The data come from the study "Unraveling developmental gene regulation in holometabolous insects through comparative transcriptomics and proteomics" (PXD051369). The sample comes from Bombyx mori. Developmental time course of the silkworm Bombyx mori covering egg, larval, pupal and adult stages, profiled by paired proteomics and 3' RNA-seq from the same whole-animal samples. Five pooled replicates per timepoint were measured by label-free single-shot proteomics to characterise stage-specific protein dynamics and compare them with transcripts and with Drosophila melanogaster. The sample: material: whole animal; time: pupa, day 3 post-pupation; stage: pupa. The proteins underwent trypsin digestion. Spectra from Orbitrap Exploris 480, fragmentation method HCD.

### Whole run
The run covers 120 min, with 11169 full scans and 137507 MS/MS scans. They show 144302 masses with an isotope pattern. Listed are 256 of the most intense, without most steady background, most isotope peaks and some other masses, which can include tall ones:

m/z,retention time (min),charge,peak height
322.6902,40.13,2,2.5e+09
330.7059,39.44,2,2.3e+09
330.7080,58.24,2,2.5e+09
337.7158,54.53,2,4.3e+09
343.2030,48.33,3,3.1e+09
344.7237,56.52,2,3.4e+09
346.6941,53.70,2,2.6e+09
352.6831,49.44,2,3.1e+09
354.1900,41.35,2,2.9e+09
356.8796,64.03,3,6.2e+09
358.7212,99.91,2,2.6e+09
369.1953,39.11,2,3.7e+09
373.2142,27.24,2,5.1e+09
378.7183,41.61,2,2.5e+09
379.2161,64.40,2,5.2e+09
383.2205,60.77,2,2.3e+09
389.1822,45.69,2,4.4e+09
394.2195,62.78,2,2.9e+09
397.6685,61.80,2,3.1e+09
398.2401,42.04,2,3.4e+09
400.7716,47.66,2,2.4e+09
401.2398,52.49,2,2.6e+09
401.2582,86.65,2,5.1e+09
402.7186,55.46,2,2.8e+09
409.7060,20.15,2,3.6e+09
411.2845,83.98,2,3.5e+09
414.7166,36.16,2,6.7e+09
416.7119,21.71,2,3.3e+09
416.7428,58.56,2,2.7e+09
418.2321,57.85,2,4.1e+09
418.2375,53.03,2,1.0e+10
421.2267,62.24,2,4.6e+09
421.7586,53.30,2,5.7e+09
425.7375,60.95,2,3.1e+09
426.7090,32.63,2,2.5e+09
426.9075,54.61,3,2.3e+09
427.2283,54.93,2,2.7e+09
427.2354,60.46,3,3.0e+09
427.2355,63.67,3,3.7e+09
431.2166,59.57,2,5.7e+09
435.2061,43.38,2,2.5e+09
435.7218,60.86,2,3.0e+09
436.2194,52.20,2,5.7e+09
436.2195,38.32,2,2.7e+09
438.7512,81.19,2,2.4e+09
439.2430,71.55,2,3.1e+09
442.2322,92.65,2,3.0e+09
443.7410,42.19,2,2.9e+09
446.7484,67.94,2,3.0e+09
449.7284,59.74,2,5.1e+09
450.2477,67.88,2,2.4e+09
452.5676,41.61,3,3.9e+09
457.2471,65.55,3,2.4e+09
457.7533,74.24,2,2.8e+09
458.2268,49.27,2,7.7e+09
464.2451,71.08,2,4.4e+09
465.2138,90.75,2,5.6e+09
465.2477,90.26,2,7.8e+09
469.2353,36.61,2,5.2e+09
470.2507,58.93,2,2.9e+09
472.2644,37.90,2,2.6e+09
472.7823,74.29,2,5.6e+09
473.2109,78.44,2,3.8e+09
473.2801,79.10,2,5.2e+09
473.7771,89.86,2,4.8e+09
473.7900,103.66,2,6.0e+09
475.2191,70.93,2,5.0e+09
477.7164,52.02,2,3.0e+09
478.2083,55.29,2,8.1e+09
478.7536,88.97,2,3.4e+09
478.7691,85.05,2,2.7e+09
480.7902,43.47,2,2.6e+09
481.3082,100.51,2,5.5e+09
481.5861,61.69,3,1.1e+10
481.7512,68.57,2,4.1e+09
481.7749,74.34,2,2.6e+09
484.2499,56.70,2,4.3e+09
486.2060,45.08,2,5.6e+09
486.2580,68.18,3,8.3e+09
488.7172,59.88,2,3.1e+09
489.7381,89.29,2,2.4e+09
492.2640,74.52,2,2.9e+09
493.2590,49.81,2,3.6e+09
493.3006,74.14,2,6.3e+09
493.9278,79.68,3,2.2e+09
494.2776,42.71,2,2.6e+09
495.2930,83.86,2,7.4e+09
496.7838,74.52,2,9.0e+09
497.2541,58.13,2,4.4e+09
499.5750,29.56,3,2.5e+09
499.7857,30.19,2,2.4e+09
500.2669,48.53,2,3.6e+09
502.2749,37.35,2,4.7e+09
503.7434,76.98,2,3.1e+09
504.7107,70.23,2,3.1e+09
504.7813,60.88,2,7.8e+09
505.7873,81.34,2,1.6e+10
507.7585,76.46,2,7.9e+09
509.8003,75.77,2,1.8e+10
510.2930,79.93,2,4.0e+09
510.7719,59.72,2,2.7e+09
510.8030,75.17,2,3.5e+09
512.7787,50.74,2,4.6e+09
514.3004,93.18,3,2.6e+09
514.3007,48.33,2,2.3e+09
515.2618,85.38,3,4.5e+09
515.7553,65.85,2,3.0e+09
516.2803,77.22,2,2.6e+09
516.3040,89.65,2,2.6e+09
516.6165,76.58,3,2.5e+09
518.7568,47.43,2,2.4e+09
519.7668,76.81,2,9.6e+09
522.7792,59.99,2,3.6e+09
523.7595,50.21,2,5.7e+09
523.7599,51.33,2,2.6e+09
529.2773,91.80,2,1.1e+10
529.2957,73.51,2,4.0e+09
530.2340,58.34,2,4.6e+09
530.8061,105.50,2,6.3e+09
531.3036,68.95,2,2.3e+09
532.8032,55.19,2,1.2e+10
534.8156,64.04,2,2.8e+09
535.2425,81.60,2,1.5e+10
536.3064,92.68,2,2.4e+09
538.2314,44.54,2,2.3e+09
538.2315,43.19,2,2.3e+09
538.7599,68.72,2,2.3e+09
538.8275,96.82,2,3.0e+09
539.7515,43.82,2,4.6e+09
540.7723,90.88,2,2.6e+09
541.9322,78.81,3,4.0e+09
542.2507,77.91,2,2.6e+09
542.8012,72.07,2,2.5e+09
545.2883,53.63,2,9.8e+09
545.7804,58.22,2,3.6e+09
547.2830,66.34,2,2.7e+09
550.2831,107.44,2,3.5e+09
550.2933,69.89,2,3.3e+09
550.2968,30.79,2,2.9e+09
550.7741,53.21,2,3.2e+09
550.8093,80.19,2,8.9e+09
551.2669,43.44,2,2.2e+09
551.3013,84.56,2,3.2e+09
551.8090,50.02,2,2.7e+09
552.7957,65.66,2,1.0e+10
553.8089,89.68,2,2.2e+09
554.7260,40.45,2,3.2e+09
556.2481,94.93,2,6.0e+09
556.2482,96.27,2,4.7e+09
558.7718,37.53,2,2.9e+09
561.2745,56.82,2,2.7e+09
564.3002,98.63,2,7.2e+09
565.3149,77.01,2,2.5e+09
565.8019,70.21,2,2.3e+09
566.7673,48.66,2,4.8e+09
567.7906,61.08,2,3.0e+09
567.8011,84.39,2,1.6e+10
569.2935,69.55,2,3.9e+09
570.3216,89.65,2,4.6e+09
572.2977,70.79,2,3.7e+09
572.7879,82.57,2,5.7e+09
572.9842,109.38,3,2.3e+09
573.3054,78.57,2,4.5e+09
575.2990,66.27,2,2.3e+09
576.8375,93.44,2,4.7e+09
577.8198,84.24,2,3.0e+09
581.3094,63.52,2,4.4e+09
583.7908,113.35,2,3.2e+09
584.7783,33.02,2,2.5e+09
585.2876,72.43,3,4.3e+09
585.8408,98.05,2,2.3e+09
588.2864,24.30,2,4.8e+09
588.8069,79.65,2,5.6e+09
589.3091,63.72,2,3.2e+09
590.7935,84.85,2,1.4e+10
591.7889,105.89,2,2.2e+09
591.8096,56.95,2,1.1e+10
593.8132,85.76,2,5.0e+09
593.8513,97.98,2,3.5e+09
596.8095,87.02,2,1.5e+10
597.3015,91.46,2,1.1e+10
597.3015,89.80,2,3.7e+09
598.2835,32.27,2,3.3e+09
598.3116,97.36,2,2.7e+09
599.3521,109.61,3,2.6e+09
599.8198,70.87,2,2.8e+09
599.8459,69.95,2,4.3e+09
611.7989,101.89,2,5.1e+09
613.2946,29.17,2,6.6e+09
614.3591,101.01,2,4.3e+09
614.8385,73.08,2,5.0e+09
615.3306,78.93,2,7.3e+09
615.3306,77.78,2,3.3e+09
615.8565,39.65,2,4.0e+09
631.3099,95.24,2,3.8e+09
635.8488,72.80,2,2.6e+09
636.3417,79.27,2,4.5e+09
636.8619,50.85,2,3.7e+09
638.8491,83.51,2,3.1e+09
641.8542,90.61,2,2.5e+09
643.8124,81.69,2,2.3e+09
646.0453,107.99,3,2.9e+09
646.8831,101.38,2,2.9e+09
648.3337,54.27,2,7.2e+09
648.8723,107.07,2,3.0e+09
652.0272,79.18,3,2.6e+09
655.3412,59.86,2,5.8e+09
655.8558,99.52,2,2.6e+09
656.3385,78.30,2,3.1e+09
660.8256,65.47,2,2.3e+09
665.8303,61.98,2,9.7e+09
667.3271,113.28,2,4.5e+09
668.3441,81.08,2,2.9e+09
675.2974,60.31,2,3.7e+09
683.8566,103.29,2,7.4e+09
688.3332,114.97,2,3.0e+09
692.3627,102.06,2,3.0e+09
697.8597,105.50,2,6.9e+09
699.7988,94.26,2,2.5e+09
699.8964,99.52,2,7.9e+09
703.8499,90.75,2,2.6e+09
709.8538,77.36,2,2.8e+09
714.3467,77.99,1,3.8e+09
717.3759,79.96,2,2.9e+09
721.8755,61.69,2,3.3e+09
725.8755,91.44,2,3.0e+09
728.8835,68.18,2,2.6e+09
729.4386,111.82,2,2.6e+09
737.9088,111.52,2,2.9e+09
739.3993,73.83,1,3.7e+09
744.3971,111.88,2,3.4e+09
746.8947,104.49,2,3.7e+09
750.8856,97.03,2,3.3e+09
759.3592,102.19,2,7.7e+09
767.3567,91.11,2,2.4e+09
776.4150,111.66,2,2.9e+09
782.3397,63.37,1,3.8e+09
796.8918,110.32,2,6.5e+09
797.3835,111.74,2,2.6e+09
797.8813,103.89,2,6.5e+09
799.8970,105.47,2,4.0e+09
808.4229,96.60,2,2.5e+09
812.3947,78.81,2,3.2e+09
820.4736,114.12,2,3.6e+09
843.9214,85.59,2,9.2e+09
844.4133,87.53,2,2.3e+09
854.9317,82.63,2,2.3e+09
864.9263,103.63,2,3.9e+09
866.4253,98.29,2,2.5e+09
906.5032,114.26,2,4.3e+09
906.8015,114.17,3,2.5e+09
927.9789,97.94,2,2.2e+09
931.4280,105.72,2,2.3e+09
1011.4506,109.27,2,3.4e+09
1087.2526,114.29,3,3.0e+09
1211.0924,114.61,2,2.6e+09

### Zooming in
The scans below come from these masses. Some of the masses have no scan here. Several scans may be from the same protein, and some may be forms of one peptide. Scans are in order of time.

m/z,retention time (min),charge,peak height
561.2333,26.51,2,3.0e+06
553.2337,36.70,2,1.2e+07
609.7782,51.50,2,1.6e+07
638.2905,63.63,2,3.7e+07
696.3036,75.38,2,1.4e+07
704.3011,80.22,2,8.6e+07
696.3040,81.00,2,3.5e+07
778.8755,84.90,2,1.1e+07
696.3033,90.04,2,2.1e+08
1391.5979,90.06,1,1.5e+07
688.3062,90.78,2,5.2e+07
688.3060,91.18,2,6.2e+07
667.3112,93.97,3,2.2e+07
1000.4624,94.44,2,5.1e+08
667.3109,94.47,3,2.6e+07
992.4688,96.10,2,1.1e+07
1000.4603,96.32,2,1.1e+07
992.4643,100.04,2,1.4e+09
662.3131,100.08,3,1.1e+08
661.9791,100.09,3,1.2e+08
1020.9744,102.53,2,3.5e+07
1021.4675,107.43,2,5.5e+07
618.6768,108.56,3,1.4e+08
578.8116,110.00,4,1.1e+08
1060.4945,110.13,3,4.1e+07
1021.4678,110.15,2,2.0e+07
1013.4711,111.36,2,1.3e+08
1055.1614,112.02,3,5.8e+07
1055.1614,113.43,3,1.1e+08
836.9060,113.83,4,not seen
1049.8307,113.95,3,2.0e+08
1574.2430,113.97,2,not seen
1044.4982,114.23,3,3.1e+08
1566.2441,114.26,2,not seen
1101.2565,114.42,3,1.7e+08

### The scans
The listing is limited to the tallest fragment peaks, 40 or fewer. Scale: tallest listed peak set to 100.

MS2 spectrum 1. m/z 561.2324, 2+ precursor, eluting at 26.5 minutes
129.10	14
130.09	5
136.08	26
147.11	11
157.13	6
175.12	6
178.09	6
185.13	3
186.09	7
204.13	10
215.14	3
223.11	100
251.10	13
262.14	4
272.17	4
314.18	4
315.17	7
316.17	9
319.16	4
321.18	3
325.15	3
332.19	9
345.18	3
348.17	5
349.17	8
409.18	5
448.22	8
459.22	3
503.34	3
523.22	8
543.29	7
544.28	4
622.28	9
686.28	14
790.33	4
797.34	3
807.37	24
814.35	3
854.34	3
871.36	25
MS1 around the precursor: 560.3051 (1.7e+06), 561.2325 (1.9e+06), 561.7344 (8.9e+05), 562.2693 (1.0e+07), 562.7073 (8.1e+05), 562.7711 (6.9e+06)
Top hit: SYGQYNM(ox)DK (99%)
From: Sex-specific storage-protein 1 (SP1, P09179)
Ion assignments:
y1-18 129.10
y1-17 130.09
imm. Y 136.08
y1 147.11
internal-GQ 186.09
a2 223.11
b2 251.10
y2 262.14
y3-64 345.18
y3 409.18
y4-64 459.22
y4 523.22
y5-64 622.28
y5 686.28
y7-64 807.37
y7-17 854.34
y7 871.36

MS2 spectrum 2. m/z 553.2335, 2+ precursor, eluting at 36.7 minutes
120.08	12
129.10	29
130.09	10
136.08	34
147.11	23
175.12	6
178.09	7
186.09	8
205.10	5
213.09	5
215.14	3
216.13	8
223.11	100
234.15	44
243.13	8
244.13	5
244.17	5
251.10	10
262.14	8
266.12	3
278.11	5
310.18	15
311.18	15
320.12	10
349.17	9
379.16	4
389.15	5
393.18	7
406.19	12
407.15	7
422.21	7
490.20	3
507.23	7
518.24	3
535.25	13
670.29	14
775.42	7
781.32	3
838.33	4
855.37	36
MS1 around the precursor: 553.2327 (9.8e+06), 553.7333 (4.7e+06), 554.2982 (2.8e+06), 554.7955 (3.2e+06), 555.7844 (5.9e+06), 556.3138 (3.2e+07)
Compared with scan 1, this peptide measures about 16.00 Da lighter. Recurring here: scan 1's b2, y1 and y2. Moved by the same mass: scan 1's y3 to 393.18, y4 to 507.23, y5 to 670.29, y7 to 855.37.
Top hit: SYGQYNMDK (99%)
From: Sex-specific storage-protein 1 (SP1, P09179)
Ion assignments:
y1-18 129.10
y1-17 130.09
imm. Y 136.08
y1 147.11
internal-GQ 186.09
a2 223.11
b2 251.10
y2 262.14
internal-YN 278.11
y3 393.18
y4-17 490.20
y4 507.23
y5 670.29
y6-17 781.32
y7 855.37

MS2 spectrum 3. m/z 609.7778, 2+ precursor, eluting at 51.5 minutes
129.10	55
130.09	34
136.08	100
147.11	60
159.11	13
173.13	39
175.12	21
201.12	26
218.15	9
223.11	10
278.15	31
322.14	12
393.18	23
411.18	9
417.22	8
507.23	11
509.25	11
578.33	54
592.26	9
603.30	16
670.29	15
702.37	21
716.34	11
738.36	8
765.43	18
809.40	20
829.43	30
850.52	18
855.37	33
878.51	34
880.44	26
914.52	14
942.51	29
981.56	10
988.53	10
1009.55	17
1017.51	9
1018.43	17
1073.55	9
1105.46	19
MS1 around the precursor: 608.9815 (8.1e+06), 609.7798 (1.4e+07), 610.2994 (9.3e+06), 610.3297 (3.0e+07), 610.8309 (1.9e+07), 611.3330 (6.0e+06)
Against scan 2, the neutral mass is about 113.09 Da heavier. Shared peaks include that scan's y1, y3, y4, y5 and y7.
Top hit: LSYGQYNMDK (99%)
From: Sex-specific storage-protein 1 (SP1, P09179)
Ion assignments:
y1-18 129.10
y1-17 130.09
imm. Y 136.08
y1 147.11
a2 173.13
b2 201.12
y3 393.18
y4 507.23
y5 670.29
y7 855.37
y8 1018.43
y9 1105.46

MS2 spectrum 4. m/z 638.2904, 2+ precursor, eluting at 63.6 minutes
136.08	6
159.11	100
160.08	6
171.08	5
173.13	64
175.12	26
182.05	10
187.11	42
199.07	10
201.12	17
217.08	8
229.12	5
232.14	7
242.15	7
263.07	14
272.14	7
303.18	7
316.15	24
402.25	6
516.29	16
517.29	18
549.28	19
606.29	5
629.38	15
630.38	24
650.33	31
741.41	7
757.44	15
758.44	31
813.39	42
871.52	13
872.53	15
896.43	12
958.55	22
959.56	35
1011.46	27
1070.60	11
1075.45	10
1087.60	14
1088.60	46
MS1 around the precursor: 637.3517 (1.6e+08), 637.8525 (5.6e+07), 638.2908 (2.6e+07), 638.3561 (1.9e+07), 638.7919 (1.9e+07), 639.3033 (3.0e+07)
Top hit: SLDM(ox)YTTC(cam)LR (99%)
From: Sex-specific storage-protein 1 (SP1, P09179)
Ion assignments:
imm. Y 136.08
a2 173.13
y1 175.12
b2 201.12
b3 316.15
y4 549.28
precursor-64^2 606.29
y5 650.33
y6 813.39
y7-64 896.43
y8-64 1011.46
y8 1075.45

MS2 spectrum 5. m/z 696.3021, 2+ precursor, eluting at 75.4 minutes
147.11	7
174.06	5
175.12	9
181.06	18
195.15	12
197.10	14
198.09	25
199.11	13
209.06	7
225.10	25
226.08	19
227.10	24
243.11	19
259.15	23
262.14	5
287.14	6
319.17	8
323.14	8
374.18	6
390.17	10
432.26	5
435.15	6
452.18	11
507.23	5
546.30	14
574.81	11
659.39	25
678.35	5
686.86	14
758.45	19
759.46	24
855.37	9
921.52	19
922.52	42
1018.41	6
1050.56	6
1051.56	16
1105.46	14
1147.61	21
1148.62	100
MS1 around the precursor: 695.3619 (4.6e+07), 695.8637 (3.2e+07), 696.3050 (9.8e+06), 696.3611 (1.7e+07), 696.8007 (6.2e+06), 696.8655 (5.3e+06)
Top hit: (ac)-MLSYGQYNMDK (40%)
From: Sex-specific storage-protein 1 (SP1, P09179), if the peptide is right
Ion assignments:
y1 147.11
b1 174.06
a2 259.15
y2 262.14
b2 287.14
b3 374.18
y4 507.23
y7 855.37
y9 1105.46

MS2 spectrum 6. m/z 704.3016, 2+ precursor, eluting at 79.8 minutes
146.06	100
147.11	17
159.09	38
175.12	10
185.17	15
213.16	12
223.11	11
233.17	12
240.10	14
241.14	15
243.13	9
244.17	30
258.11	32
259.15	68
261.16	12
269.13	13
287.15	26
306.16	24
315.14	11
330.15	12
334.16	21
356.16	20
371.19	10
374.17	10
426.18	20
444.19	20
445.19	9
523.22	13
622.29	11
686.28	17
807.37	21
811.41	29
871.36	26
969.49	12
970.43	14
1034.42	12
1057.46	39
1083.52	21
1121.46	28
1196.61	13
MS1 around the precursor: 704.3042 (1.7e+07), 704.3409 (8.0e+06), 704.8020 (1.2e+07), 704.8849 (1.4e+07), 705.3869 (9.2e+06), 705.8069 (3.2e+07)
Against scan 1, this peptide measures about 286.14 Da heavier. The peaks in common include that scan's y1, y4, y5 and y7.
Top hit: (ac)-MLSYGQYNM(ox)DK (80%)
From: Sex-specific storage-protein 1 (SP1, P09179), if the peptide is right
Ion assignments:
a1 146.06
y1 147.11
a2 259.15
b2-18 269.13
b2 287.15
b3-18 356.16
b3 374.17
y4 523.22
y5-64 622.29
y5 686.28
y7-64 807.37
y7 871.36
y8-64 970.43
y8 1034.42
y9-64 1057.46
y9 1121.46

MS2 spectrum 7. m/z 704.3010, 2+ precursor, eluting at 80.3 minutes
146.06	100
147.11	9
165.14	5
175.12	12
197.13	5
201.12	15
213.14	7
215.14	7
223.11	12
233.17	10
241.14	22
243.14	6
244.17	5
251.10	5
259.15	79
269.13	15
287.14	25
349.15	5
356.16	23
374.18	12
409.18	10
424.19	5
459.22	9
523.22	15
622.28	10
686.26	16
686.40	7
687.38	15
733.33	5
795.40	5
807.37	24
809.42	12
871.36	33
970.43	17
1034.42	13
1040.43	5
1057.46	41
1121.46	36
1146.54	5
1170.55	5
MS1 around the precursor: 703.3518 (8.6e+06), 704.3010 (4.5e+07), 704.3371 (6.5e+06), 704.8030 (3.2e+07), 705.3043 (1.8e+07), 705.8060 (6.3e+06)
Compared with scan 1, this peptide measures about 286.14 Da heavier. The peaks in common include scan 1's y1, y3, y4 and y7.
Top hit: (ac)-MLSYGQYNM(ox)DK (70%)
From: Sex-specific storage-protein 1 (SP1, P09179), if the peptide is right
Ion assignments:
a1 146.06
y1 147.11
internal-LS 201.12
internal-SY-28 223.11
internal-SY 251.10
a2 259.15
b2-18 269.13
b2 287.14
internal-YGQ 349.15
b3-18 356.16
b3 374.18
y3 409.18
y4-64 459.22
y4 523.22
y5-64 622.28
y7-64 807.37
y7 871.36
y8-64 970.43
y8 1034.42
y9-64 1057.46
y9 1121.46
y10-64 1170.55

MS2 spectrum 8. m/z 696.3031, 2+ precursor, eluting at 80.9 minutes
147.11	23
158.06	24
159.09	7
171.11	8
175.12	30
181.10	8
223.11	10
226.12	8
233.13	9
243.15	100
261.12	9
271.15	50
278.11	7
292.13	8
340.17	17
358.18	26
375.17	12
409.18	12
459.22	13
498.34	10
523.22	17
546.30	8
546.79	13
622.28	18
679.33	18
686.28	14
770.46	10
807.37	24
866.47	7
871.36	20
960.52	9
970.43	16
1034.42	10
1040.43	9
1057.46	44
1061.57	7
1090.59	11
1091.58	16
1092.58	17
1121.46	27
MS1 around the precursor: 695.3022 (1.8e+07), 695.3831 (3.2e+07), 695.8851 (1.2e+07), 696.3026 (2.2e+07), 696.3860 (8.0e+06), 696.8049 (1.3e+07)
Relative to scan 1, the neutral mass is about 270.14 Da heavier. Recurring here: scan 1's y1, y3, y4, y5 and y7.
Top hit: (+26)-MLSYGQYNM(ox)DK (85%)
From: Sex-specific storage-protein 1 (SP1, P09179)
Ion assignments:
y1 147.11
b1 158.06
a2 243.15
b2 271.15
internal-YN 278.11
internal-QY 292.13
b3-18 340.17
b3 358.18
y3 409.18
y4-64 459.22
y4 523.22
y5-64 622.28
y5 686.28
y7-64 807.37
y7 871.36
y8-64 970.43
y8 1034.42
y9-64 1057.46
y9 1121.46

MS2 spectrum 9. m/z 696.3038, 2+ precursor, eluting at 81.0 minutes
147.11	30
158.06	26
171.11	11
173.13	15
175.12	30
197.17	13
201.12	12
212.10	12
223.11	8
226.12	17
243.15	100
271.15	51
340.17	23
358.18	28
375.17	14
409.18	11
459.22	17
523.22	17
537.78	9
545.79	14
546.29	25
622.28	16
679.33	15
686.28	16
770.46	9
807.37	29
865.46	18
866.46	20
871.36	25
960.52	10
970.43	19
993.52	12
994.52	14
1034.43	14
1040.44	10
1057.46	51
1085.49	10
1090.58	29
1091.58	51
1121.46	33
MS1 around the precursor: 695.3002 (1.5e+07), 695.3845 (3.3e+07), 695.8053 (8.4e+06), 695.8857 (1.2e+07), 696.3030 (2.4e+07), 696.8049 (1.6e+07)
The same precursor as scan 8 and at about the same time. Shared peaks include that scan's b3, y1, y3, y4, y5, y7, y8 and y9.
Top hit: (+26)-MLSYGQYNM(ox)DK (85%)
From: Sex-specific storage-protein 1 (SP1, P09179)
Ion assignments:
y1 147.11
b1 158.06
internal-LS-28 173.13
internal-LS 201.12
a2 243.15
b2 271.15
b3-18 340.17
b3 358.18
y3 409.18
y4-64 459.22
y4 523.22
y5-64 622.28
y5 686.28
y7-64 807.37
y7 871.36
y8-64 970.43
y8 1034.43
y9-64 1057.46
y9 1121.46

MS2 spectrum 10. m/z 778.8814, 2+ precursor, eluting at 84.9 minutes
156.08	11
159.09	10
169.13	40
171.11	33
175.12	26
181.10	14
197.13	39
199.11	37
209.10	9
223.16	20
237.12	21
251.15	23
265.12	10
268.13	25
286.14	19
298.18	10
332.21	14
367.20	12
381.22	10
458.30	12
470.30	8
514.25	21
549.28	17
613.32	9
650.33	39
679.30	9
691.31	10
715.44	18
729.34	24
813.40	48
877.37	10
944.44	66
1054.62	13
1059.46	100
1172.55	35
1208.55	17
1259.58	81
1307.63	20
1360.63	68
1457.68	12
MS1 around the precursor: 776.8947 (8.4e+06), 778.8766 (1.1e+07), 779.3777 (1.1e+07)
Relative to scan 4, the neutral mass is about 281.18 Da heavier. The peaks in common include scan 4's y1, y4, y5 and y6.
Top hit: VPTSLDMYTTC(cam)LR (99%)
From: Sex-specific storage-protein 1 (SP1, P09179)
Ion assignments:
a2 169.13
internal-PT-28 171.11
y1 175.12
internal-PT-18 181.10
b2 197.13
internal-PT 199.11
internal-YT-28 237.12
internal-YT 265.12
internal-PTS-18 268.13
internal-PTS 286.14
b3 298.18
b4-18 367.20
internal-PTSLD 514.25
y4 549.28
b6 613.32
y5 650.33
y12^2 729.34
y6 813.40
y7 944.44
y8 1059.46
y9 1172.55
y10 1259.58
y11 1360.63
y12 1457.68

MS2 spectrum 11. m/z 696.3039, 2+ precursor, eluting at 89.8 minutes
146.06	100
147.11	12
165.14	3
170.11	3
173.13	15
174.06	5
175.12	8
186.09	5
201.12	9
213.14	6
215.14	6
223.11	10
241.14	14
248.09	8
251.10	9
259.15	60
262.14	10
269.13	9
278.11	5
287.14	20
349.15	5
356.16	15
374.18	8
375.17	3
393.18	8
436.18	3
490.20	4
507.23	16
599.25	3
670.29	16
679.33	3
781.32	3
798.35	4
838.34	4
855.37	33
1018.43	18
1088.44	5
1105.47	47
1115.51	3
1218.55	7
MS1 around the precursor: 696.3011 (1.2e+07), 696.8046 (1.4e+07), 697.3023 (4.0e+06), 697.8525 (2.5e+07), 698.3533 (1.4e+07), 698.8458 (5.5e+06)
Relative to scan 3, this peptide measures about 173.05 Da heavier. The peaks in common include scan 3's y1, y3, y4, y5, y7, y8 and y9. Moved by the same mass: that scan's b2 to 374.18 (b3 here).
Top hit: (+26)-M(ox)LSYGQYNMDK (90%)
From: Sex-specific storage-protein 1 (SP1, P09179)
Ion assignments:
a1 146.06
y1 147.11
internal-LS-28 173.13
b1 174.06
internal-GQ 186.09
internal-LS 201.12
internal-SY-28 223.11
internal-SY 251.10
a2 259.15
y2 262.14
b2-18 269.13
internal-YN 278.11
b2 287.14
internal-YGQ 349.15
b3-18 356.16
b3 374.18
y3-18 375.17
y3 393.18
y4-17 490.20
y4 507.23
y5 670.29
y6-17 781.32
y6 798.35
y7-17 838.34
y7 855.37
y8 1018.43
y9-17 1088.44
y9 1105.47
y10 1218.55

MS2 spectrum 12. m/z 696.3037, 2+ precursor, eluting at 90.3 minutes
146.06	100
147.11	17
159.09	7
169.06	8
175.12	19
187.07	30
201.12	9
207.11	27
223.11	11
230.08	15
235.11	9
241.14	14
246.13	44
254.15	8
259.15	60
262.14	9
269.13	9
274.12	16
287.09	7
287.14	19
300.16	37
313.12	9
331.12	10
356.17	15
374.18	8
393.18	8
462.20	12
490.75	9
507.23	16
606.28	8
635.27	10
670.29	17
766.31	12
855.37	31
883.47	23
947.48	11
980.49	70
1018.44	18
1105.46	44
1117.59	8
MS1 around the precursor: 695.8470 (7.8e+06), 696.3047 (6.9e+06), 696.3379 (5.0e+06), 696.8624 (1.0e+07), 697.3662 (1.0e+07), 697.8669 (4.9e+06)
The same precursor as scan 11. The peaks in common include that scan's y1, y2, y3, y4, y5, y7, y8 and y9.
Top hit: (+26)-M(ox)LSYGQYNMDK (70%)
From: Sex-specific storage-protein 1 (SP1, P09179), if the peptide is right
Ion assignments:
a1 146.06
y1 147.11
internal-LS 201.12
a2 259.15
y2 262.14
b2-18 269.13
b2 287.14
b3-18 356.17
b3 374.18
y3 393.18
y4 507.23
y5 670.29
y7 855.37
y8 1018.44
y9 1105.46

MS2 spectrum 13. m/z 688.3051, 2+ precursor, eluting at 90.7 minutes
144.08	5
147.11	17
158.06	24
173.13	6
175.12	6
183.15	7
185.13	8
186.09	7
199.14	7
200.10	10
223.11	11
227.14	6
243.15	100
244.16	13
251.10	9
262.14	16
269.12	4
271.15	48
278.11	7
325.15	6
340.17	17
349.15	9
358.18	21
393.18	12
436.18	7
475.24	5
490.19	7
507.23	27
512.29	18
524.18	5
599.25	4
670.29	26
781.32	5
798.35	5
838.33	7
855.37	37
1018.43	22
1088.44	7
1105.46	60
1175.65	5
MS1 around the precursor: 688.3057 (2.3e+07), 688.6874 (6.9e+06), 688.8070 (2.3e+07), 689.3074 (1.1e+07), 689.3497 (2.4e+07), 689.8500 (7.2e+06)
Relative to scan 8, this peptide measures about 16.00 Da lighter. Shared peaks include scan 8's b1, b2, b3 and y1. Moved by the same mass: scan 8's y3 to 393.18, y4 to 507.23, y5 to 670.29, y7 to 855.37, y8 to 1018.43.
Top hit: (+26)-MLSYGQYNMDK (85%)
From: Sex-specific storage-protein 1 (SP1, P09179)
Ion assignments:
y1 147.11
b1 158.06
internal-GQ 186.09
internal-SY-28 223.11
a2 243.15
internal-SY 251.10
y2 262.14
b2 271.15
internal-YN 278.11
b3-18 340.17
internal-YGQ 349.15
b3 358.18
y3 393.18
internal-SYGQ 436.18
y4-17 490.19
y4 507.23
internal-YNMD 524.18
y5 670.29
y6-17 781.32
y6 798.35
y7 855.37
y8 1018.43
y9-17 1088.44
y9 1105.46

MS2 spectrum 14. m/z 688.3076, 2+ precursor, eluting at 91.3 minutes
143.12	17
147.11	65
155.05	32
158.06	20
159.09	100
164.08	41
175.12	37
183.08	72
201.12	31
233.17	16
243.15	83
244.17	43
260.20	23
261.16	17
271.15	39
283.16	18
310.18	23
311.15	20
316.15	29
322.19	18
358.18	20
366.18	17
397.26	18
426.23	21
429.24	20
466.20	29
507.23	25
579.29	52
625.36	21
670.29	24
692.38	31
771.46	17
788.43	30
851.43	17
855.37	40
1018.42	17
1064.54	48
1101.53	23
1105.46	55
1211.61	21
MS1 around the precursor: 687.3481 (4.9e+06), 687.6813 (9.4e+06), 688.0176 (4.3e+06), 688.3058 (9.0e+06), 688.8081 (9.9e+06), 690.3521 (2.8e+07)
Same precursor as scan 13. Shared peaks include that scan's b1, b2, b3, y1, y4, y5, y7 and y9.
Top hit: (+26)-MLSYGQYNMDK (85%)
From: Sex-specific storage-protein 1 (SP1, P09179)
Ion assignments:
y1 147.11
b1 158.06
a2 243.15
b2 271.15
b3 358.18
y4 507.23
y5 670.29
y7 855.37
y9 1105.46

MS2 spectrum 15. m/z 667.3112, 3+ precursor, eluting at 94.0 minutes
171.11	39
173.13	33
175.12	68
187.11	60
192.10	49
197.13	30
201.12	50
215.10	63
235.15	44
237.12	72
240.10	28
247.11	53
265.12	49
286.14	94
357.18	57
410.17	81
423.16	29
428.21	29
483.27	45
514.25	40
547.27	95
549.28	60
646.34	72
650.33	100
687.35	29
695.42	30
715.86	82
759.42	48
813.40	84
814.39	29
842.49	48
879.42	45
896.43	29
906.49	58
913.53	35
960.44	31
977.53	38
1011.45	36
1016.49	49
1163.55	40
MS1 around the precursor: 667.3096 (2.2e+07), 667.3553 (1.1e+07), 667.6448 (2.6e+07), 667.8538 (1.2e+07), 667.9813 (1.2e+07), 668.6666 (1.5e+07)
Relative to scan 4, the neutral mass is about 724.35 Da heavier. Shared peaks include scan 4's y1, y4, y5 and y6.
Top hit: YTYVPTSLDM(ox)YTTC(cam)LR (90%)
From: Sex-specific storage-protein 1 (SP1, P09179)
Ion assignments:
y1 175.12
a2 237.12
b2-18 247.11
b2 265.12
internal-PTS 286.14
b3-18 410.17
internal-PTSLD 514.25
y4 549.28
y5 650.33
y6 813.40
y7-64 896.43
y7 960.44
y8-64 1011.45

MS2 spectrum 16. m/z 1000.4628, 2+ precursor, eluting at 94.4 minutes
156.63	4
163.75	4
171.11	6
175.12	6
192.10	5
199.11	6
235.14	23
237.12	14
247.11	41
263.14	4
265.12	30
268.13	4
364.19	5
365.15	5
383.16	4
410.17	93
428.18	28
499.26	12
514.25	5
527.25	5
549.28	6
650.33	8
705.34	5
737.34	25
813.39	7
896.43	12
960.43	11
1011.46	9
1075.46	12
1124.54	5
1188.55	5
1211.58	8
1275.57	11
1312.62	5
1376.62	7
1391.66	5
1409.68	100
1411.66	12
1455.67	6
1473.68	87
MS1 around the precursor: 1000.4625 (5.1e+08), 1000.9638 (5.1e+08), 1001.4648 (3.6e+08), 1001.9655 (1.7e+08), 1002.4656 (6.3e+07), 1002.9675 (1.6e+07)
The same neutral mass as scan 15, in a different charge state and at about the same time. Shared peaks include that scan's b2, y1, y4, y5, y6 and y7.
Top hit: YTYVPTSLDM(ox)YTTC(cam)LR (99%)
From: Sex-specific storage-protein 1 (SP1, P09179)
Ion assignments:
internal-PT-28 171.11
y1 175.12
internal-PT 199.11
internal-YV-28 235.14
a2 237.12
b2-18 247.11
internal-YV 263.14
b2 265.12
internal-TYV 364.19
b3-18 410.17
b3 428.18
a4 499.26
internal-PTSLD 514.25
b4 527.25
y4 549.28
y5 650.33
y12-64^2 705.34
y12^2 737.34
y6 813.39
y7-64 896.43
y7 960.43
y8-64 1011.46
y8 1075.46
y9-64 1124.54
y9 1188.55
y10-64 1211.58
y10 1275.57
y11-64 1312.62
y11 1376.62
y12-64 1409.68
y12-18 1455.67
y12 1473.68

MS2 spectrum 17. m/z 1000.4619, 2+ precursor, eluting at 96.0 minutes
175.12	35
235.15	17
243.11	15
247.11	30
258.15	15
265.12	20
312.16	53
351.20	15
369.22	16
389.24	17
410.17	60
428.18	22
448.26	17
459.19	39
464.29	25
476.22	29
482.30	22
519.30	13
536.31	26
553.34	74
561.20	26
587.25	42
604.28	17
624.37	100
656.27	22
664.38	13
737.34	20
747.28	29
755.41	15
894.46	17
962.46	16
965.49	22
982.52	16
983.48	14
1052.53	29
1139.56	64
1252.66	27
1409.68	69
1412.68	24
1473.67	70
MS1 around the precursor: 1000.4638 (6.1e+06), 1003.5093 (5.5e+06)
The same precursor as scan 16, but 2 min later. Shared peaks include scan 16's b2, b3, y1, y12 and y12^2.
Top hit: YTYVPTSLDM(ox)YTTC(cam)LR (90%)
From: Sex-specific storage-protein 1 (SP1, P09179)
Ion assignments:
y1 175.12
b2-18 247.11
b2 265.12
b3-18 410.17
b3 428.18
internal-TTC(cam)L 476.22
y12^2 737.34
y12-64 1409.68
y12 1473.67

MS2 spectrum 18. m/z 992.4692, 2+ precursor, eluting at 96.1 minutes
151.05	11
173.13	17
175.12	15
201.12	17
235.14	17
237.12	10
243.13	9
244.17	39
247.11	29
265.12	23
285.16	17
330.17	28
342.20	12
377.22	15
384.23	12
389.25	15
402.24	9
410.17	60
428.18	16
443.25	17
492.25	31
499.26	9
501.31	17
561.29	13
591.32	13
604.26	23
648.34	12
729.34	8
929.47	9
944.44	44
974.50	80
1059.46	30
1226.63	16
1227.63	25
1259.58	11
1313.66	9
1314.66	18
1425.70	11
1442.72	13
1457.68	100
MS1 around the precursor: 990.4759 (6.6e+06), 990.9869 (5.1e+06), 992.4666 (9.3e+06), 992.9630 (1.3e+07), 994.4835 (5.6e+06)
Compared with scan 17, this peptide measures about 15.99 Da lighter. The peaks in common include scan 17's b2, b3 and y1. Moved by the same mass, divided by the ion's charge: that scan's y12 to 1457.68, y12^2 to 729.34.
Top hit: YTYVPTSLDMYTTC(cam)LR (90%)
From: Sex-specific storage-protein 1 (SP1, P09179)
Ion assignments:
y1 175.12
a2 237.12
b2-18 247.11
b2 265.12
b3-18 410.17
b3 428.18
y12^2 729.34
y7 944.44
y8 1059.46
y10 1259.58
y12 1457.68
Likely co-fragmented peptide: SIELVQSPVIEDVSADGPK, 2+, precursor 992.02. Ions: b2 201.12, y2 244.17, b3 330.17, b4 443.25, y12 1226.63, y13 1313.66

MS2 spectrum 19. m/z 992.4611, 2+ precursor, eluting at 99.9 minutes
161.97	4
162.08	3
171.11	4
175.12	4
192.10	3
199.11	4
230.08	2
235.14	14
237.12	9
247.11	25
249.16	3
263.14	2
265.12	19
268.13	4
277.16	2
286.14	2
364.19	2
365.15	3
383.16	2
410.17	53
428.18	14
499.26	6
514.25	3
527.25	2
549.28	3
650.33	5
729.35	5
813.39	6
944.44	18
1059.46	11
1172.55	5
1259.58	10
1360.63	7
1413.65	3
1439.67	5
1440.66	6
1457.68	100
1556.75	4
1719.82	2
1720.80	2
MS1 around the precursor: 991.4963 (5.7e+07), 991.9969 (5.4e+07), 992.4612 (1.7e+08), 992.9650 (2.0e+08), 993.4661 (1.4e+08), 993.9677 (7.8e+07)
The same precursor as scan 18, but 4 min later. The peaks in common include that scan's b2, b3, y1, y7, y8, y10, y12 and y12^2.
Top hit: YTYVPTSLDMYTTC(cam)LR (99%)
From: Sex-specific storage-protein 1 (SP1, P09179)
Ion assignments:
internal-PT-28 171.11
y1 175.12
internal-PT 199.11
internal-YV-28 235.14
a2 237.12
b2-18 247.11
internal-YV 263.14
b2 265.12
internal-PTS-18 268.13
internal-PTS 286.14
internal-TYV 364.19
b3-18 410.17
b3 428.18
a4 499.26
internal-PTSLD 514.25
b4 527.25
y4 549.28
y5 650.33
y12^2 729.35
y6 813.39
y7 944.44
y8 1059.46
y9 1172.55
y10 1259.58
y11 1360.63
y12-18 1439.67
y12-17 1440.66
y12 1457.68
y13 1556.75
y14 1719.82

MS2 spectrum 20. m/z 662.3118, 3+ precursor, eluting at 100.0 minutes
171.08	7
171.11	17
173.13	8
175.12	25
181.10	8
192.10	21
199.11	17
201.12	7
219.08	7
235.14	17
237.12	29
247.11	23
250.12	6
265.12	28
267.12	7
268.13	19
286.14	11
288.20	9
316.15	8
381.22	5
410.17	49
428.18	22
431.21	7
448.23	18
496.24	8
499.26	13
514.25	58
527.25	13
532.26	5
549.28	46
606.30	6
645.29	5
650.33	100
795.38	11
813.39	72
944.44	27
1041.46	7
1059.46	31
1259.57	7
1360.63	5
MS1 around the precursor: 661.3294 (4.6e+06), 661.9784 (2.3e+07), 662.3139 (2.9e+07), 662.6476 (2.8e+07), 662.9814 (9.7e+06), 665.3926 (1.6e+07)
Top hit: YTYVPTSLDMYTTC(cam)LR as its M+1 isotope (99%)
From: Sex-specific storage-protein 1 (SP1, P09179)
Ion assignments:
internal-PT-28 171.11
internal-SL-28 173.13
y1 175.12
internal-PT-18 181.10
internal-PT 199.11
internal-SL 201.12
a2 237.12
b2-18 247.11
b2 265.12
internal-PTS-18 268.13
internal-PTS 286.14
y2 288.20
internal-SLD 316.15
b3-18 410.17
b3 428.18
y3-17 431.21
y3 448.23
a4 499.26
internal-PTSLD 514.25
b4 527.25
y4-17 532.26
y4 549.28
internal-PTSLDM 645.29
y5 650.33
y6-18 795.38
y6 813.39
y7 944.44
y8 1059.46
y10 1259.57
y11 1360.63

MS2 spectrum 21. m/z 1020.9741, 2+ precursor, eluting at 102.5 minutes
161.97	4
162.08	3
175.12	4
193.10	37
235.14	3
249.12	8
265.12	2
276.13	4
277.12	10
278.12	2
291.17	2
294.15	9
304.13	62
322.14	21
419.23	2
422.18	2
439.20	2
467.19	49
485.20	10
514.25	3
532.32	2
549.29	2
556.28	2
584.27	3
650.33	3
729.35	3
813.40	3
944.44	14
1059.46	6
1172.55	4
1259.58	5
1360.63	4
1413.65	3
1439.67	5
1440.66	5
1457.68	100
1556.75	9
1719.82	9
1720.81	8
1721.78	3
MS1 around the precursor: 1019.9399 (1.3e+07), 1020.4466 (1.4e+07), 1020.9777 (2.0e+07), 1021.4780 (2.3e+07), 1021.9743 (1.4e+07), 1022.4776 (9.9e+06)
Against scan 18, this peptide measures about 57.01 Da heavier. Recurring here: that scan's y1, y7, y8, y10, y12 and y12^2. Moved by the same mass: scan 18's b3 to 485.20.
Top hit: (cam)-YTYVPTSLDMYTTC(cam)LR (70%)
From: Sex-specific storage-protein 1 (SP1, P09179), if the peptide is right
Ion assignments:
y1 175.12
a1 193.10
internal-TY 265.12
a2 294.15
b2-18 304.13
b2 322.14
b3-18 467.19
b3 485.20
internal-PTSLD 514.25
y4 549.29
a4 556.28
b4 584.27
y5 650.33
y12^2 729.35
y6 813.40
y7 944.44
y8 1059.46
y9 1172.55
y10 1259.58
y11 1360.63
y12-18 1439.67
y12-17 1440.66
y12 1457.68
y13 1556.75
y14 1719.82

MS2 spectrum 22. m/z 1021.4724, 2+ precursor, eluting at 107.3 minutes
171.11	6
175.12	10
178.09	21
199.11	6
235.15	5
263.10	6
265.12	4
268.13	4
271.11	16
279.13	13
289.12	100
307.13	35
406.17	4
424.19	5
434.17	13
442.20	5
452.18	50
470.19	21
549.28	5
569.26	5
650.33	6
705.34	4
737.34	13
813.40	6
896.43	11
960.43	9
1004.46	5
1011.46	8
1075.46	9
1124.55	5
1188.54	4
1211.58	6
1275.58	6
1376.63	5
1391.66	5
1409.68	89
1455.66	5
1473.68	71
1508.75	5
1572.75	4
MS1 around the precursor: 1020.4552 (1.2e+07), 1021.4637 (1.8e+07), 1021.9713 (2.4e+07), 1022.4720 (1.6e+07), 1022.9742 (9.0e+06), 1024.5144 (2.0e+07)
Relative to scan 15, this peptide measures about 42.02 Da heavier. Recurring here: that scan's y1, y4, y5, y6 and y7. Moved by the same mass: scan 15's b2 to 307.13.
Top hit: (ac)-YTYVPTSLDM(ox)YTTC(cam)LR (85%)
From: Sex-specific storage-protein 1 (SP1, P09179)
Ion assignments:
internal-PT-28 171.11
y1 175.12
a1 178.09
internal-PT 199.11
internal-TY 265.12
a2 279.13
b2-18 289.12
b2 307.13
a3 442.20
b3-18 452.18
b3 470.19
y4 549.28
b4 569.26
y5 650.33
y12-64^2 705.34
y12^2 737.34
y6 813.40
y7-64 896.43
y7 960.43
y8-64 1011.46
y8 1075.46
y9-64 1124.55
y9 1188.54
y10-64 1211.58
y10 1275.58
y11 1376.63
y12-64 1409.68
y12-18 1455.66
y12 1473.68
y13-64 1508.75
y13 1572.75

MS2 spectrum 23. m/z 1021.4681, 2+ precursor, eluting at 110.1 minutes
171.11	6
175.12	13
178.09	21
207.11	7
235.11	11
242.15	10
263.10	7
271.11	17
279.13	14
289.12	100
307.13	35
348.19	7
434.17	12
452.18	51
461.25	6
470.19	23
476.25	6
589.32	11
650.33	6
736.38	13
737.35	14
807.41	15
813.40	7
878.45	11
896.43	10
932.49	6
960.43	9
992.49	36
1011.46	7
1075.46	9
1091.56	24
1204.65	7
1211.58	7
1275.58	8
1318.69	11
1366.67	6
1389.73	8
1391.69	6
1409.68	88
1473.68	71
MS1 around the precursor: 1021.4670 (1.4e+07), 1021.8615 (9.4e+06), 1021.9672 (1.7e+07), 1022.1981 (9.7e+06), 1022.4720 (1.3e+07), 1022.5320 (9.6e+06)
Same precursor as scan 22, but 3 min later. The peaks in common include that scan's y1, y5, y6, y7, y8, y10, y12 and y12^2.
Top hit: (ac)-YTYVPTSLDM(ox)YTTC(cam)LR (85%)
From: Sex-specific storage-protein 1 (SP1, P09179)
Ion assignments:
y1 175.12
a1 178.09
a2 279.13
b2-18 289.12
b2 307.13
b3-18 452.18
b3 470.19
y5 650.33
y12^2 737.35
y6 813.40
y7-64 896.43
y7 960.43
y8-64 1011.46
y8 1075.46
y10-64 1211.58
y10 1275.58
y12-64 1409.68
y12 1473.68

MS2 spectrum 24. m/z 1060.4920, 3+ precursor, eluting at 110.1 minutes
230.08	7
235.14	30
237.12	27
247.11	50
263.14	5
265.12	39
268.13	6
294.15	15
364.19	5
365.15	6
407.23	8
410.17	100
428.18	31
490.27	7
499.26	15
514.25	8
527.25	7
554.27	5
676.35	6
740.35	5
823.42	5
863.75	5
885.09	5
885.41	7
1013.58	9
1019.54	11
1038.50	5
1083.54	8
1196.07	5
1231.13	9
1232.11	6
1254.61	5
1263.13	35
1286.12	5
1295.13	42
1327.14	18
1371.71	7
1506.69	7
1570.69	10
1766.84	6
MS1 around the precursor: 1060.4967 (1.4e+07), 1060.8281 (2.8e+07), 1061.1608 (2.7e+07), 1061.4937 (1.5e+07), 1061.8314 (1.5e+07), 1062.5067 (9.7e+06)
Top hit: YTYVPTSLDM(ox)YTTC(cam)LRDPVFWM(diox)IMK (20%); YTYVPTSLDM(ox)YTTC(cam)LRDPVFWMIM(diox)K (15%)
The peaks do not settle the modification site.
From: Sex-specific storage-protein 1 (SP1, P09179), if the peptide is right
Ion assignments, assuming the first:
internal-YV-28 235.14
a2 237.12
b2-18 247.11
internal-YV 263.14
b2 265.12
internal-TYV 364.19
b3-18 410.17
b3 428.18
a4 499.26
internal-PTSLD 514.25
b4 527.25
y4 554.27
y5 740.35
y8 1083.54

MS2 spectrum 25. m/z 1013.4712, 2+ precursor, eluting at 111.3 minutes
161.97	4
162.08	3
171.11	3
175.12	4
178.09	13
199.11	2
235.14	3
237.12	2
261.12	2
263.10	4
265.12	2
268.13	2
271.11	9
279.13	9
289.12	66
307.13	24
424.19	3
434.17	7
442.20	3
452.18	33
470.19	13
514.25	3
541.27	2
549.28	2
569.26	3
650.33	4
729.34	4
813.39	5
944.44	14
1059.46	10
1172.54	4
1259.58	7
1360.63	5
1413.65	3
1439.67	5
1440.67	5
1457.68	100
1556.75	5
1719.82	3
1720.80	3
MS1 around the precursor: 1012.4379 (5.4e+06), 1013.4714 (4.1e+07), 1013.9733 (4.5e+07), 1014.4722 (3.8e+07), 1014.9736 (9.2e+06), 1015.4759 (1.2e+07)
Compared with scan 23, this peptide measures about 15.99 Da lighter. Shared peaks include scan 23's b2, b3, y1, y5 and y6. Shifted by that mass, divided by the ion's charge: that scan's y7 to 944.44, y8 to 1059.46, y10 to 1259.58, y12 to 1457.68, y12^2 to 729.34.
Top hit: (ac)-YTYVPTSLDMYTTC(cam)LR (85%)
From: Sex-specific storage-protein 1 (SP1, P09179)
Ion assignments:
internal-PT-28 171.11
y1 175.12
a1 178.09
internal-PT 199.11
internal-TY-28 237.12
internal-TY 265.12
a2 279.13
b2-18 289.12
b2 307.13
a3 442.20
b3-18 452.18
b3 470.19
internal-PTSLD 514.25
a4 541.27
y4 549.28
b4 569.26
y5 650.33
y12^2 729.34
y6 813.39
y7 944.44
y8 1059.46
y9 1172.54
y10 1259.58
y11 1360.63
y12-18 1439.67
y12-17 1440.67
y12 1457.68
y13 1556.75
y14 1719.82

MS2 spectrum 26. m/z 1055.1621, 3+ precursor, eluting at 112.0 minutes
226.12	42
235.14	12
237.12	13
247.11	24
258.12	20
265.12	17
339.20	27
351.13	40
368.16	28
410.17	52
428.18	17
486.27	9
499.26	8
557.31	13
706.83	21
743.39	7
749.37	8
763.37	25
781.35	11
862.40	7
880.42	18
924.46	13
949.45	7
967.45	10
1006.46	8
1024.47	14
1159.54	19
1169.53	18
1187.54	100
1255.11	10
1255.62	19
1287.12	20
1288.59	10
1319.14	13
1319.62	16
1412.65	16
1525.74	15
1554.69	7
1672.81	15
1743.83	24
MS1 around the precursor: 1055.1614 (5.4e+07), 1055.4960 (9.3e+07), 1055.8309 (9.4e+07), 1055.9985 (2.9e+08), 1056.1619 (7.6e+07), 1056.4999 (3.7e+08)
Top hit: YTYVPTSLDMYTTC(cam)LRDPVFWM(ox)IM(ox)K (25%); YTYVPTSLDM(ox)YTTC(cam)LRDPVFWM(ox)IMK (20%); YTYVPTSLDM(ox)YTTC(cam)LRDPVFWMIM(ox)K (10%)
The peaks do not settle the modification site.
From: Sex-specific storage-protein 1 (SP1, P09179), if the peptide is right
Ion assignments, assuming the first:
a2 237.12
b2-18 247.11
b2 265.12
b3-18 410.17
b3 428.18
y21-64^2 1287.12
y21^2 1319.14

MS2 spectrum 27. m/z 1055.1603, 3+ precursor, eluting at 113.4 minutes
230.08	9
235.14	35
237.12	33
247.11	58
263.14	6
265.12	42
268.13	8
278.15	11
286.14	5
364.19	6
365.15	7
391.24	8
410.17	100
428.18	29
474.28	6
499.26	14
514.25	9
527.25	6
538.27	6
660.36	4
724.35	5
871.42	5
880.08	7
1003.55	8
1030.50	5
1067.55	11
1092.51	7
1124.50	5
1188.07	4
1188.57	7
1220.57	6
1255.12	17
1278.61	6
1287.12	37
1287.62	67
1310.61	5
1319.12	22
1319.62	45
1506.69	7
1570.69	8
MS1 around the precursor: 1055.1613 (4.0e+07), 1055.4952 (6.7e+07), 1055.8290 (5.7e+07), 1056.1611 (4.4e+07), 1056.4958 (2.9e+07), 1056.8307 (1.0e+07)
Compared with scan 16, the neutral mass is about 1163.55 Da heavier. Shared peaks include scan 16's b2, b3 and b4. Moved by the same mass, divided by the ion's charge: that scan's y12^2 to 1319.12 (y21^2 here).
Top hit: YTYVPTSLDM(ox)YTTC(cam)LRDPVFWM(ox)IMK (90%)
From: Sex-specific storage-protein 1 (SP1, P09179)
Ion assignments:
internal-YV-28 235.14
a2 237.12
b2-18 247.11
internal-YV 263.14
b2 265.12
internal-PTS-18 268.13
y2 278.15
internal-PTS 286.14
internal-TYV 364.19
y3 391.24
b3-18 410.17
b3 428.18
y4-64 474.28
a4 499.26
internal-PTSLD 514.25
b4 527.25
y4 538.27
y5-64 660.36
y5 724.35
y6 871.42
y8-64 1003.55
y8 1067.55
b20^2 1220.57
y21-64^2 1287.12
y21-64^2 M+1 1287.62
y21-17^2 1310.61
y21^2 1319.12
y21^2 M+1 1319.62

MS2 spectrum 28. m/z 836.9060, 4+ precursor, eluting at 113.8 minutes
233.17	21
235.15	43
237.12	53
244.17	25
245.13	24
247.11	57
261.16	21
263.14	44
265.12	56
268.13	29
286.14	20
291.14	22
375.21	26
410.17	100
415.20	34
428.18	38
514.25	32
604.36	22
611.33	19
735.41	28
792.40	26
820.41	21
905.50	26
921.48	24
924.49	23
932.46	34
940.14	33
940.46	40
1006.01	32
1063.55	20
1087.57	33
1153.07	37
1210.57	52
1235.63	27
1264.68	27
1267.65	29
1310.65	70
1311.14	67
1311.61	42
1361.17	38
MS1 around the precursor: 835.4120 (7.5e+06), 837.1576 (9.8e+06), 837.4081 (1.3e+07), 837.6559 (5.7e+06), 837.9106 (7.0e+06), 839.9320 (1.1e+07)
Top hit: YTYVPTSLDMYTTC(cam)LRDPVFWMIMK(cam)R (30%); YTYVPTSLDMYTTC(cam)LRDPVFWMIM(cam)KR (5%)
The peaks do not settle the modification site.
From: Sex-specific storage-protein 1 (SP1, P09179), if the peptide is right
Ion assignments, assuming the first:
internal-YV-28 235.15
a2 237.12
b2-18 247.11
internal-YV 263.14
b2 265.12
internal-PTS-18 268.13
internal-PTS 286.14
b3-18 410.17
b3 428.18
internal-PTSLD 514.25
y4 604.36
y5 735.41
y6 921.48
y22^3 940.14
y15^2 1006.01
y16^2 1087.57
y17^2 1153.07
y18^2 1210.57
y9 1264.68
y20^2 1310.65
y21^2 1361.17

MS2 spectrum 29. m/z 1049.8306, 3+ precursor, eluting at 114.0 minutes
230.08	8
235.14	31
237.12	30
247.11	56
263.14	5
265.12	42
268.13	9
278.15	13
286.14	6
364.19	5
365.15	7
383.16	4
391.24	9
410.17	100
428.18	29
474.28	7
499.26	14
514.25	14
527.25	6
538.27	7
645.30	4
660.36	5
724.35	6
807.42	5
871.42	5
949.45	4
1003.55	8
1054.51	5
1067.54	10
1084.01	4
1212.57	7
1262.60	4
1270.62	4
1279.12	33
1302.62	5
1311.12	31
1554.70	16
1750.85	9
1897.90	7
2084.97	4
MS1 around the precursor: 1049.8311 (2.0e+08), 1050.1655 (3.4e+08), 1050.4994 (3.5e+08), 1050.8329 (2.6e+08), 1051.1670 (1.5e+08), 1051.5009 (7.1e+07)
Compared with scan 27, this peptide measures about 15.99 Da lighter. Recurring here: that scan's b3, b4, y2, y3, y4, y5, y6 and y8. Shifted by that mass, divided by the ion's charge: scan 27's b20^2 to 1212.57, y21^2 to 1311.12.
Top hit: YTYVPTSLDMYTTC(cam)LRDPVFWM(ox)IMK (90%)
From: Sex-specific storage-protein 1 (SP1, P09179)
Ion assignments:
internal-YV-28 235.14
a2 237.12
b2-18 247.11
internal-YV 263.14
b2 265.12
internal-PTS-18 268.13
y2 278.15
internal-PTS 286.14
internal-TYV 364.19
y3 391.24
b3-18 410.17
b3 428.18
y4-64 474.28
a4 499.26
internal-PTSLD 514.25
b4 527.25
y4 538.27
internal-PTSLDM 645.30
y5-64 660.36
y5 724.35
y6-64 807.42
y6 871.42
y8-64 1003.55
y8 1067.54
b20^2 1212.57
y20^2 1262.60
y21-64^2 1279.12
y21-17^2 1302.62
y21^2 1311.12

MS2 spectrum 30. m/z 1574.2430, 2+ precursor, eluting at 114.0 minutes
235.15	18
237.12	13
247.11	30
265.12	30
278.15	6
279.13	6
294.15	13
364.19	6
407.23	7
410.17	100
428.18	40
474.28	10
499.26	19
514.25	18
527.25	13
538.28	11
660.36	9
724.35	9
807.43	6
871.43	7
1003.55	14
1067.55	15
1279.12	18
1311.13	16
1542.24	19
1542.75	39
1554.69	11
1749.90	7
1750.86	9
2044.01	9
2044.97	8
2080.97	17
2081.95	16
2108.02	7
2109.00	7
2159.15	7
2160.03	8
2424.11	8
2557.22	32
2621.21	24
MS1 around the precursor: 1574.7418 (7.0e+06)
Same neutral mass as scan 29, in a different charge state and at about the same time. A modification may sit on another residue here, which would move the fragments between the two sites. The peaks in common include that scan's b2, b3, b4, y4, y5, y6, y8 and y21^2.
Top hit: YTYVPTSLDMYTTC(cam)LRDPVFWMIM(ox)K (85%)
From: Sex-specific storage-protein 1 (SP1, P09179)
Ion assignments:
a2 237.12
b2-18 247.11
b2 265.12
y2 294.15
internal-TYV 364.19
y3 407.23
b3-18 410.17
b3 428.18
y4-64 474.28
a4 499.26
internal-PTSLD 514.25
b4 527.25
y4 538.28
y5-64 660.36
y5 724.35
y6-64 807.43
y6 871.43
y8-64 1003.55
y8 1067.55
y21-64^2 1279.12
y21^2 1311.13
precursor-64^2 1542.24
precursor-64^2 M+1 1542.75
y14-64 1749.90
b20 2424.11
y21-64 2557.22

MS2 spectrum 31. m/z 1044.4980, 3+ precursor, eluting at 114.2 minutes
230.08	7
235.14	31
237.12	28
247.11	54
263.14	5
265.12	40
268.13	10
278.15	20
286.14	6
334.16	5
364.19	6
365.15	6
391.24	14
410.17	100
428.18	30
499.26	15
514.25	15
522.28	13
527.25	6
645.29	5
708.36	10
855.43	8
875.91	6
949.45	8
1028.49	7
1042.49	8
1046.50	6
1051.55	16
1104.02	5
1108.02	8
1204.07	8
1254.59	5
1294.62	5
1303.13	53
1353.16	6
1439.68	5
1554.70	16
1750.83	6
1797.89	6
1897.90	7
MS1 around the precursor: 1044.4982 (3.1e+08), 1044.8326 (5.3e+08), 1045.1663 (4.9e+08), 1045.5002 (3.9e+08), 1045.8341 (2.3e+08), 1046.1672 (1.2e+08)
Relative to scan 29, this peptide measures about 16.00 Da lighter. Recurring here: that scan's b2, b3, b4, y2 and y3. Moved by the same mass, divided by the ion's charge: scan 29's y4 to 522.28, y5 to 708.36, y6 to 855.43, y8 to 1051.55, y20^2 to 1254.59.
Top hit: YTYVPTSLDMYTTC(cam)LRDPVFWMIMK (99%)
From: Sex-specific storage-protein 1 (SP1, P09179)
Ion assignments:
internal-YV-28 235.14
a2 237.12
b2-18 247.11
internal-YV 263.14
b2 265.12
internal-PTS-18 268.13
y2 278.15
internal-PTS 286.14
internal-FW 334.16
internal-TYV 364.19
y3 391.24
b3-18 410.17
b3 428.18
a4 499.26
internal-PTSLD 514.25
y4 522.28
b4 527.25
internal-PTSLDM 645.29
y5 708.36
y6 855.43
y16^2 1046.50
y8 1051.55
y17^2 1104.02
y19^2 1204.07
y20^2 1254.59
y21-17^2 1294.62
y21^2 1303.13
y14 1797.89

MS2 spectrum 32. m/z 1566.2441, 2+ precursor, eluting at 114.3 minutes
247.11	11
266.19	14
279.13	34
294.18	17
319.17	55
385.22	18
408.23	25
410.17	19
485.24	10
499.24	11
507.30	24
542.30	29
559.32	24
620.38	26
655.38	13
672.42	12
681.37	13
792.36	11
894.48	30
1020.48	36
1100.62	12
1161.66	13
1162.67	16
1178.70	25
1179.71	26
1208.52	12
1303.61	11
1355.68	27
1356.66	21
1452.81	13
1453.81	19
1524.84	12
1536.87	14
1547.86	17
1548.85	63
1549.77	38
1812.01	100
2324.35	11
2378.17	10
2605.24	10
Top hit: YTYVPTSLDMYTTC(cam)LRDPVFWMIMK (60%)
From: Sex-specific storage-protein 1 (SP1, P09179), if the peptide is right
Ion assignments:
b2-18 247.11
b3-18 410.17
y21 2605.24

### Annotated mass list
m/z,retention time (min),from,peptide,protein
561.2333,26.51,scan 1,SYGQYNM(ox)DK,SP1
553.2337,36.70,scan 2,SYGQYNMDK,SP1
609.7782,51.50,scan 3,LSYGQYNMDK,SP1
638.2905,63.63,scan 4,SLDM(ox)YTTC(cam)LR,SP1
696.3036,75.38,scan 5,(ac)-MLSYGQYNMDK (only a guess),"SP1, if the peptide is right"
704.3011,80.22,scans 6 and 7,(ac)-MLSYGQYNM(ox)DK (uncertain),"SP1, if the peptide is right"
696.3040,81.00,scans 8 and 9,(+26)-MLSYGQYNM(ox)DK,SP1
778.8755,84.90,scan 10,VPTSLDMYTTC(cam)LR,SP1
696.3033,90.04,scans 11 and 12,(+26)-M(ox)LSYGQYNMDK,SP1
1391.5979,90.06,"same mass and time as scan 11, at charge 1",(+26)-M(ox)LSYGQYNMDK,SP1
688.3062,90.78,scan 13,(+26)-MLSYGQYNMDK,SP1
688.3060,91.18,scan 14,(+26)-MLSYGQYNMDK,SP1
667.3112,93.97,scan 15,YTYVPTSLDM(ox)YTTC(cam)LR,SP1
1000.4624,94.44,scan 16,YTYVPTSLDM(ox)YTTC(cam)LR,SP1
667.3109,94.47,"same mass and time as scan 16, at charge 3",YTYVPTSLDM(ox)YTTC(cam)LR,SP1
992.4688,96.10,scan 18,YTYVPTSLDMYTTC(cam)LR,SP1
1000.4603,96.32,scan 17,YTYVPTSLDM(ox)YTTC(cam)LR,SP1
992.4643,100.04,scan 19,YTYVPTSLDMYTTC(cam)LR,SP1
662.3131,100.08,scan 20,YTYVPTSLDMYTTC(cam)LR as its M+1 isotope,SP1
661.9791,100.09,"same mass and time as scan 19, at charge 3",YTYVPTSLDMYTTC(cam)LR,SP1
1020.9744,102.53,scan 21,(cam)-YTYVPTSLDMYTTC(cam)LR (uncertain),"SP1, if the peptide is right"
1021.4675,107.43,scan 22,(ac)-YTYVPTSLDM(ox)YTTC(cam)LR,SP1
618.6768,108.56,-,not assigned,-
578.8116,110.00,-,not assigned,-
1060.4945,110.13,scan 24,YTYVPTSLDM(ox)YTTC(cam)LRDPVFWM(diox)IMK (only a guess),"SP1, if the peptide is right"
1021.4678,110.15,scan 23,(ac)-YTYVPTSLDM(ox)YTTC(cam)LR,SP1
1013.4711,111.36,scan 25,(ac)-YTYVPTSLDMYTTC(cam)LR,SP1
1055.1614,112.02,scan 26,YTYVPTSLDMYTTC(cam)LRDPVFWM(ox)IM(ox)K (only a guess),"SP1, if the peptide is right"
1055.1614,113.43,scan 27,YTYVPTSLDM(ox)YTTC(cam)LRDPVFWM(ox)IMK,SP1
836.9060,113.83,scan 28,YTYVPTSLDMYTTC(cam)LRDPVFWMIMK(cam)R (only a guess),"SP1, if the peptide is right"
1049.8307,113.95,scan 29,YTYVPTSLDMYTTC(cam)LRDPVFWM(ox)IMK,SP1
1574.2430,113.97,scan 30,YTYVPTSLDMYTTC(cam)LRDPVFWMIM(ox)K,SP1
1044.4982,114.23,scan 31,YTYVPTSLDMYTTC(cam)LRDPVFWMIMK,SP1
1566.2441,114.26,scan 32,YTYVPTSLDMYTTC(cam)LRDPVFWMIMK (uncertain),"SP1, if the peptide is right"
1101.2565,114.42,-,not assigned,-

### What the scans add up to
- Scans 1, 2, 3, 4, 8, 9, 10, 11, 13, 14, 15, 16, 17, 18, 19, 20, 22, 23, 25, 27, 29, 30 and 31: 7 peptides of Sex-specific storage-protein 1 (SP1, P09179). These scans cover residues 399-434 of its 747 residues. Scans 5, 6, 7, 12, 21, 24, 26, 28 and 32 may belong here too.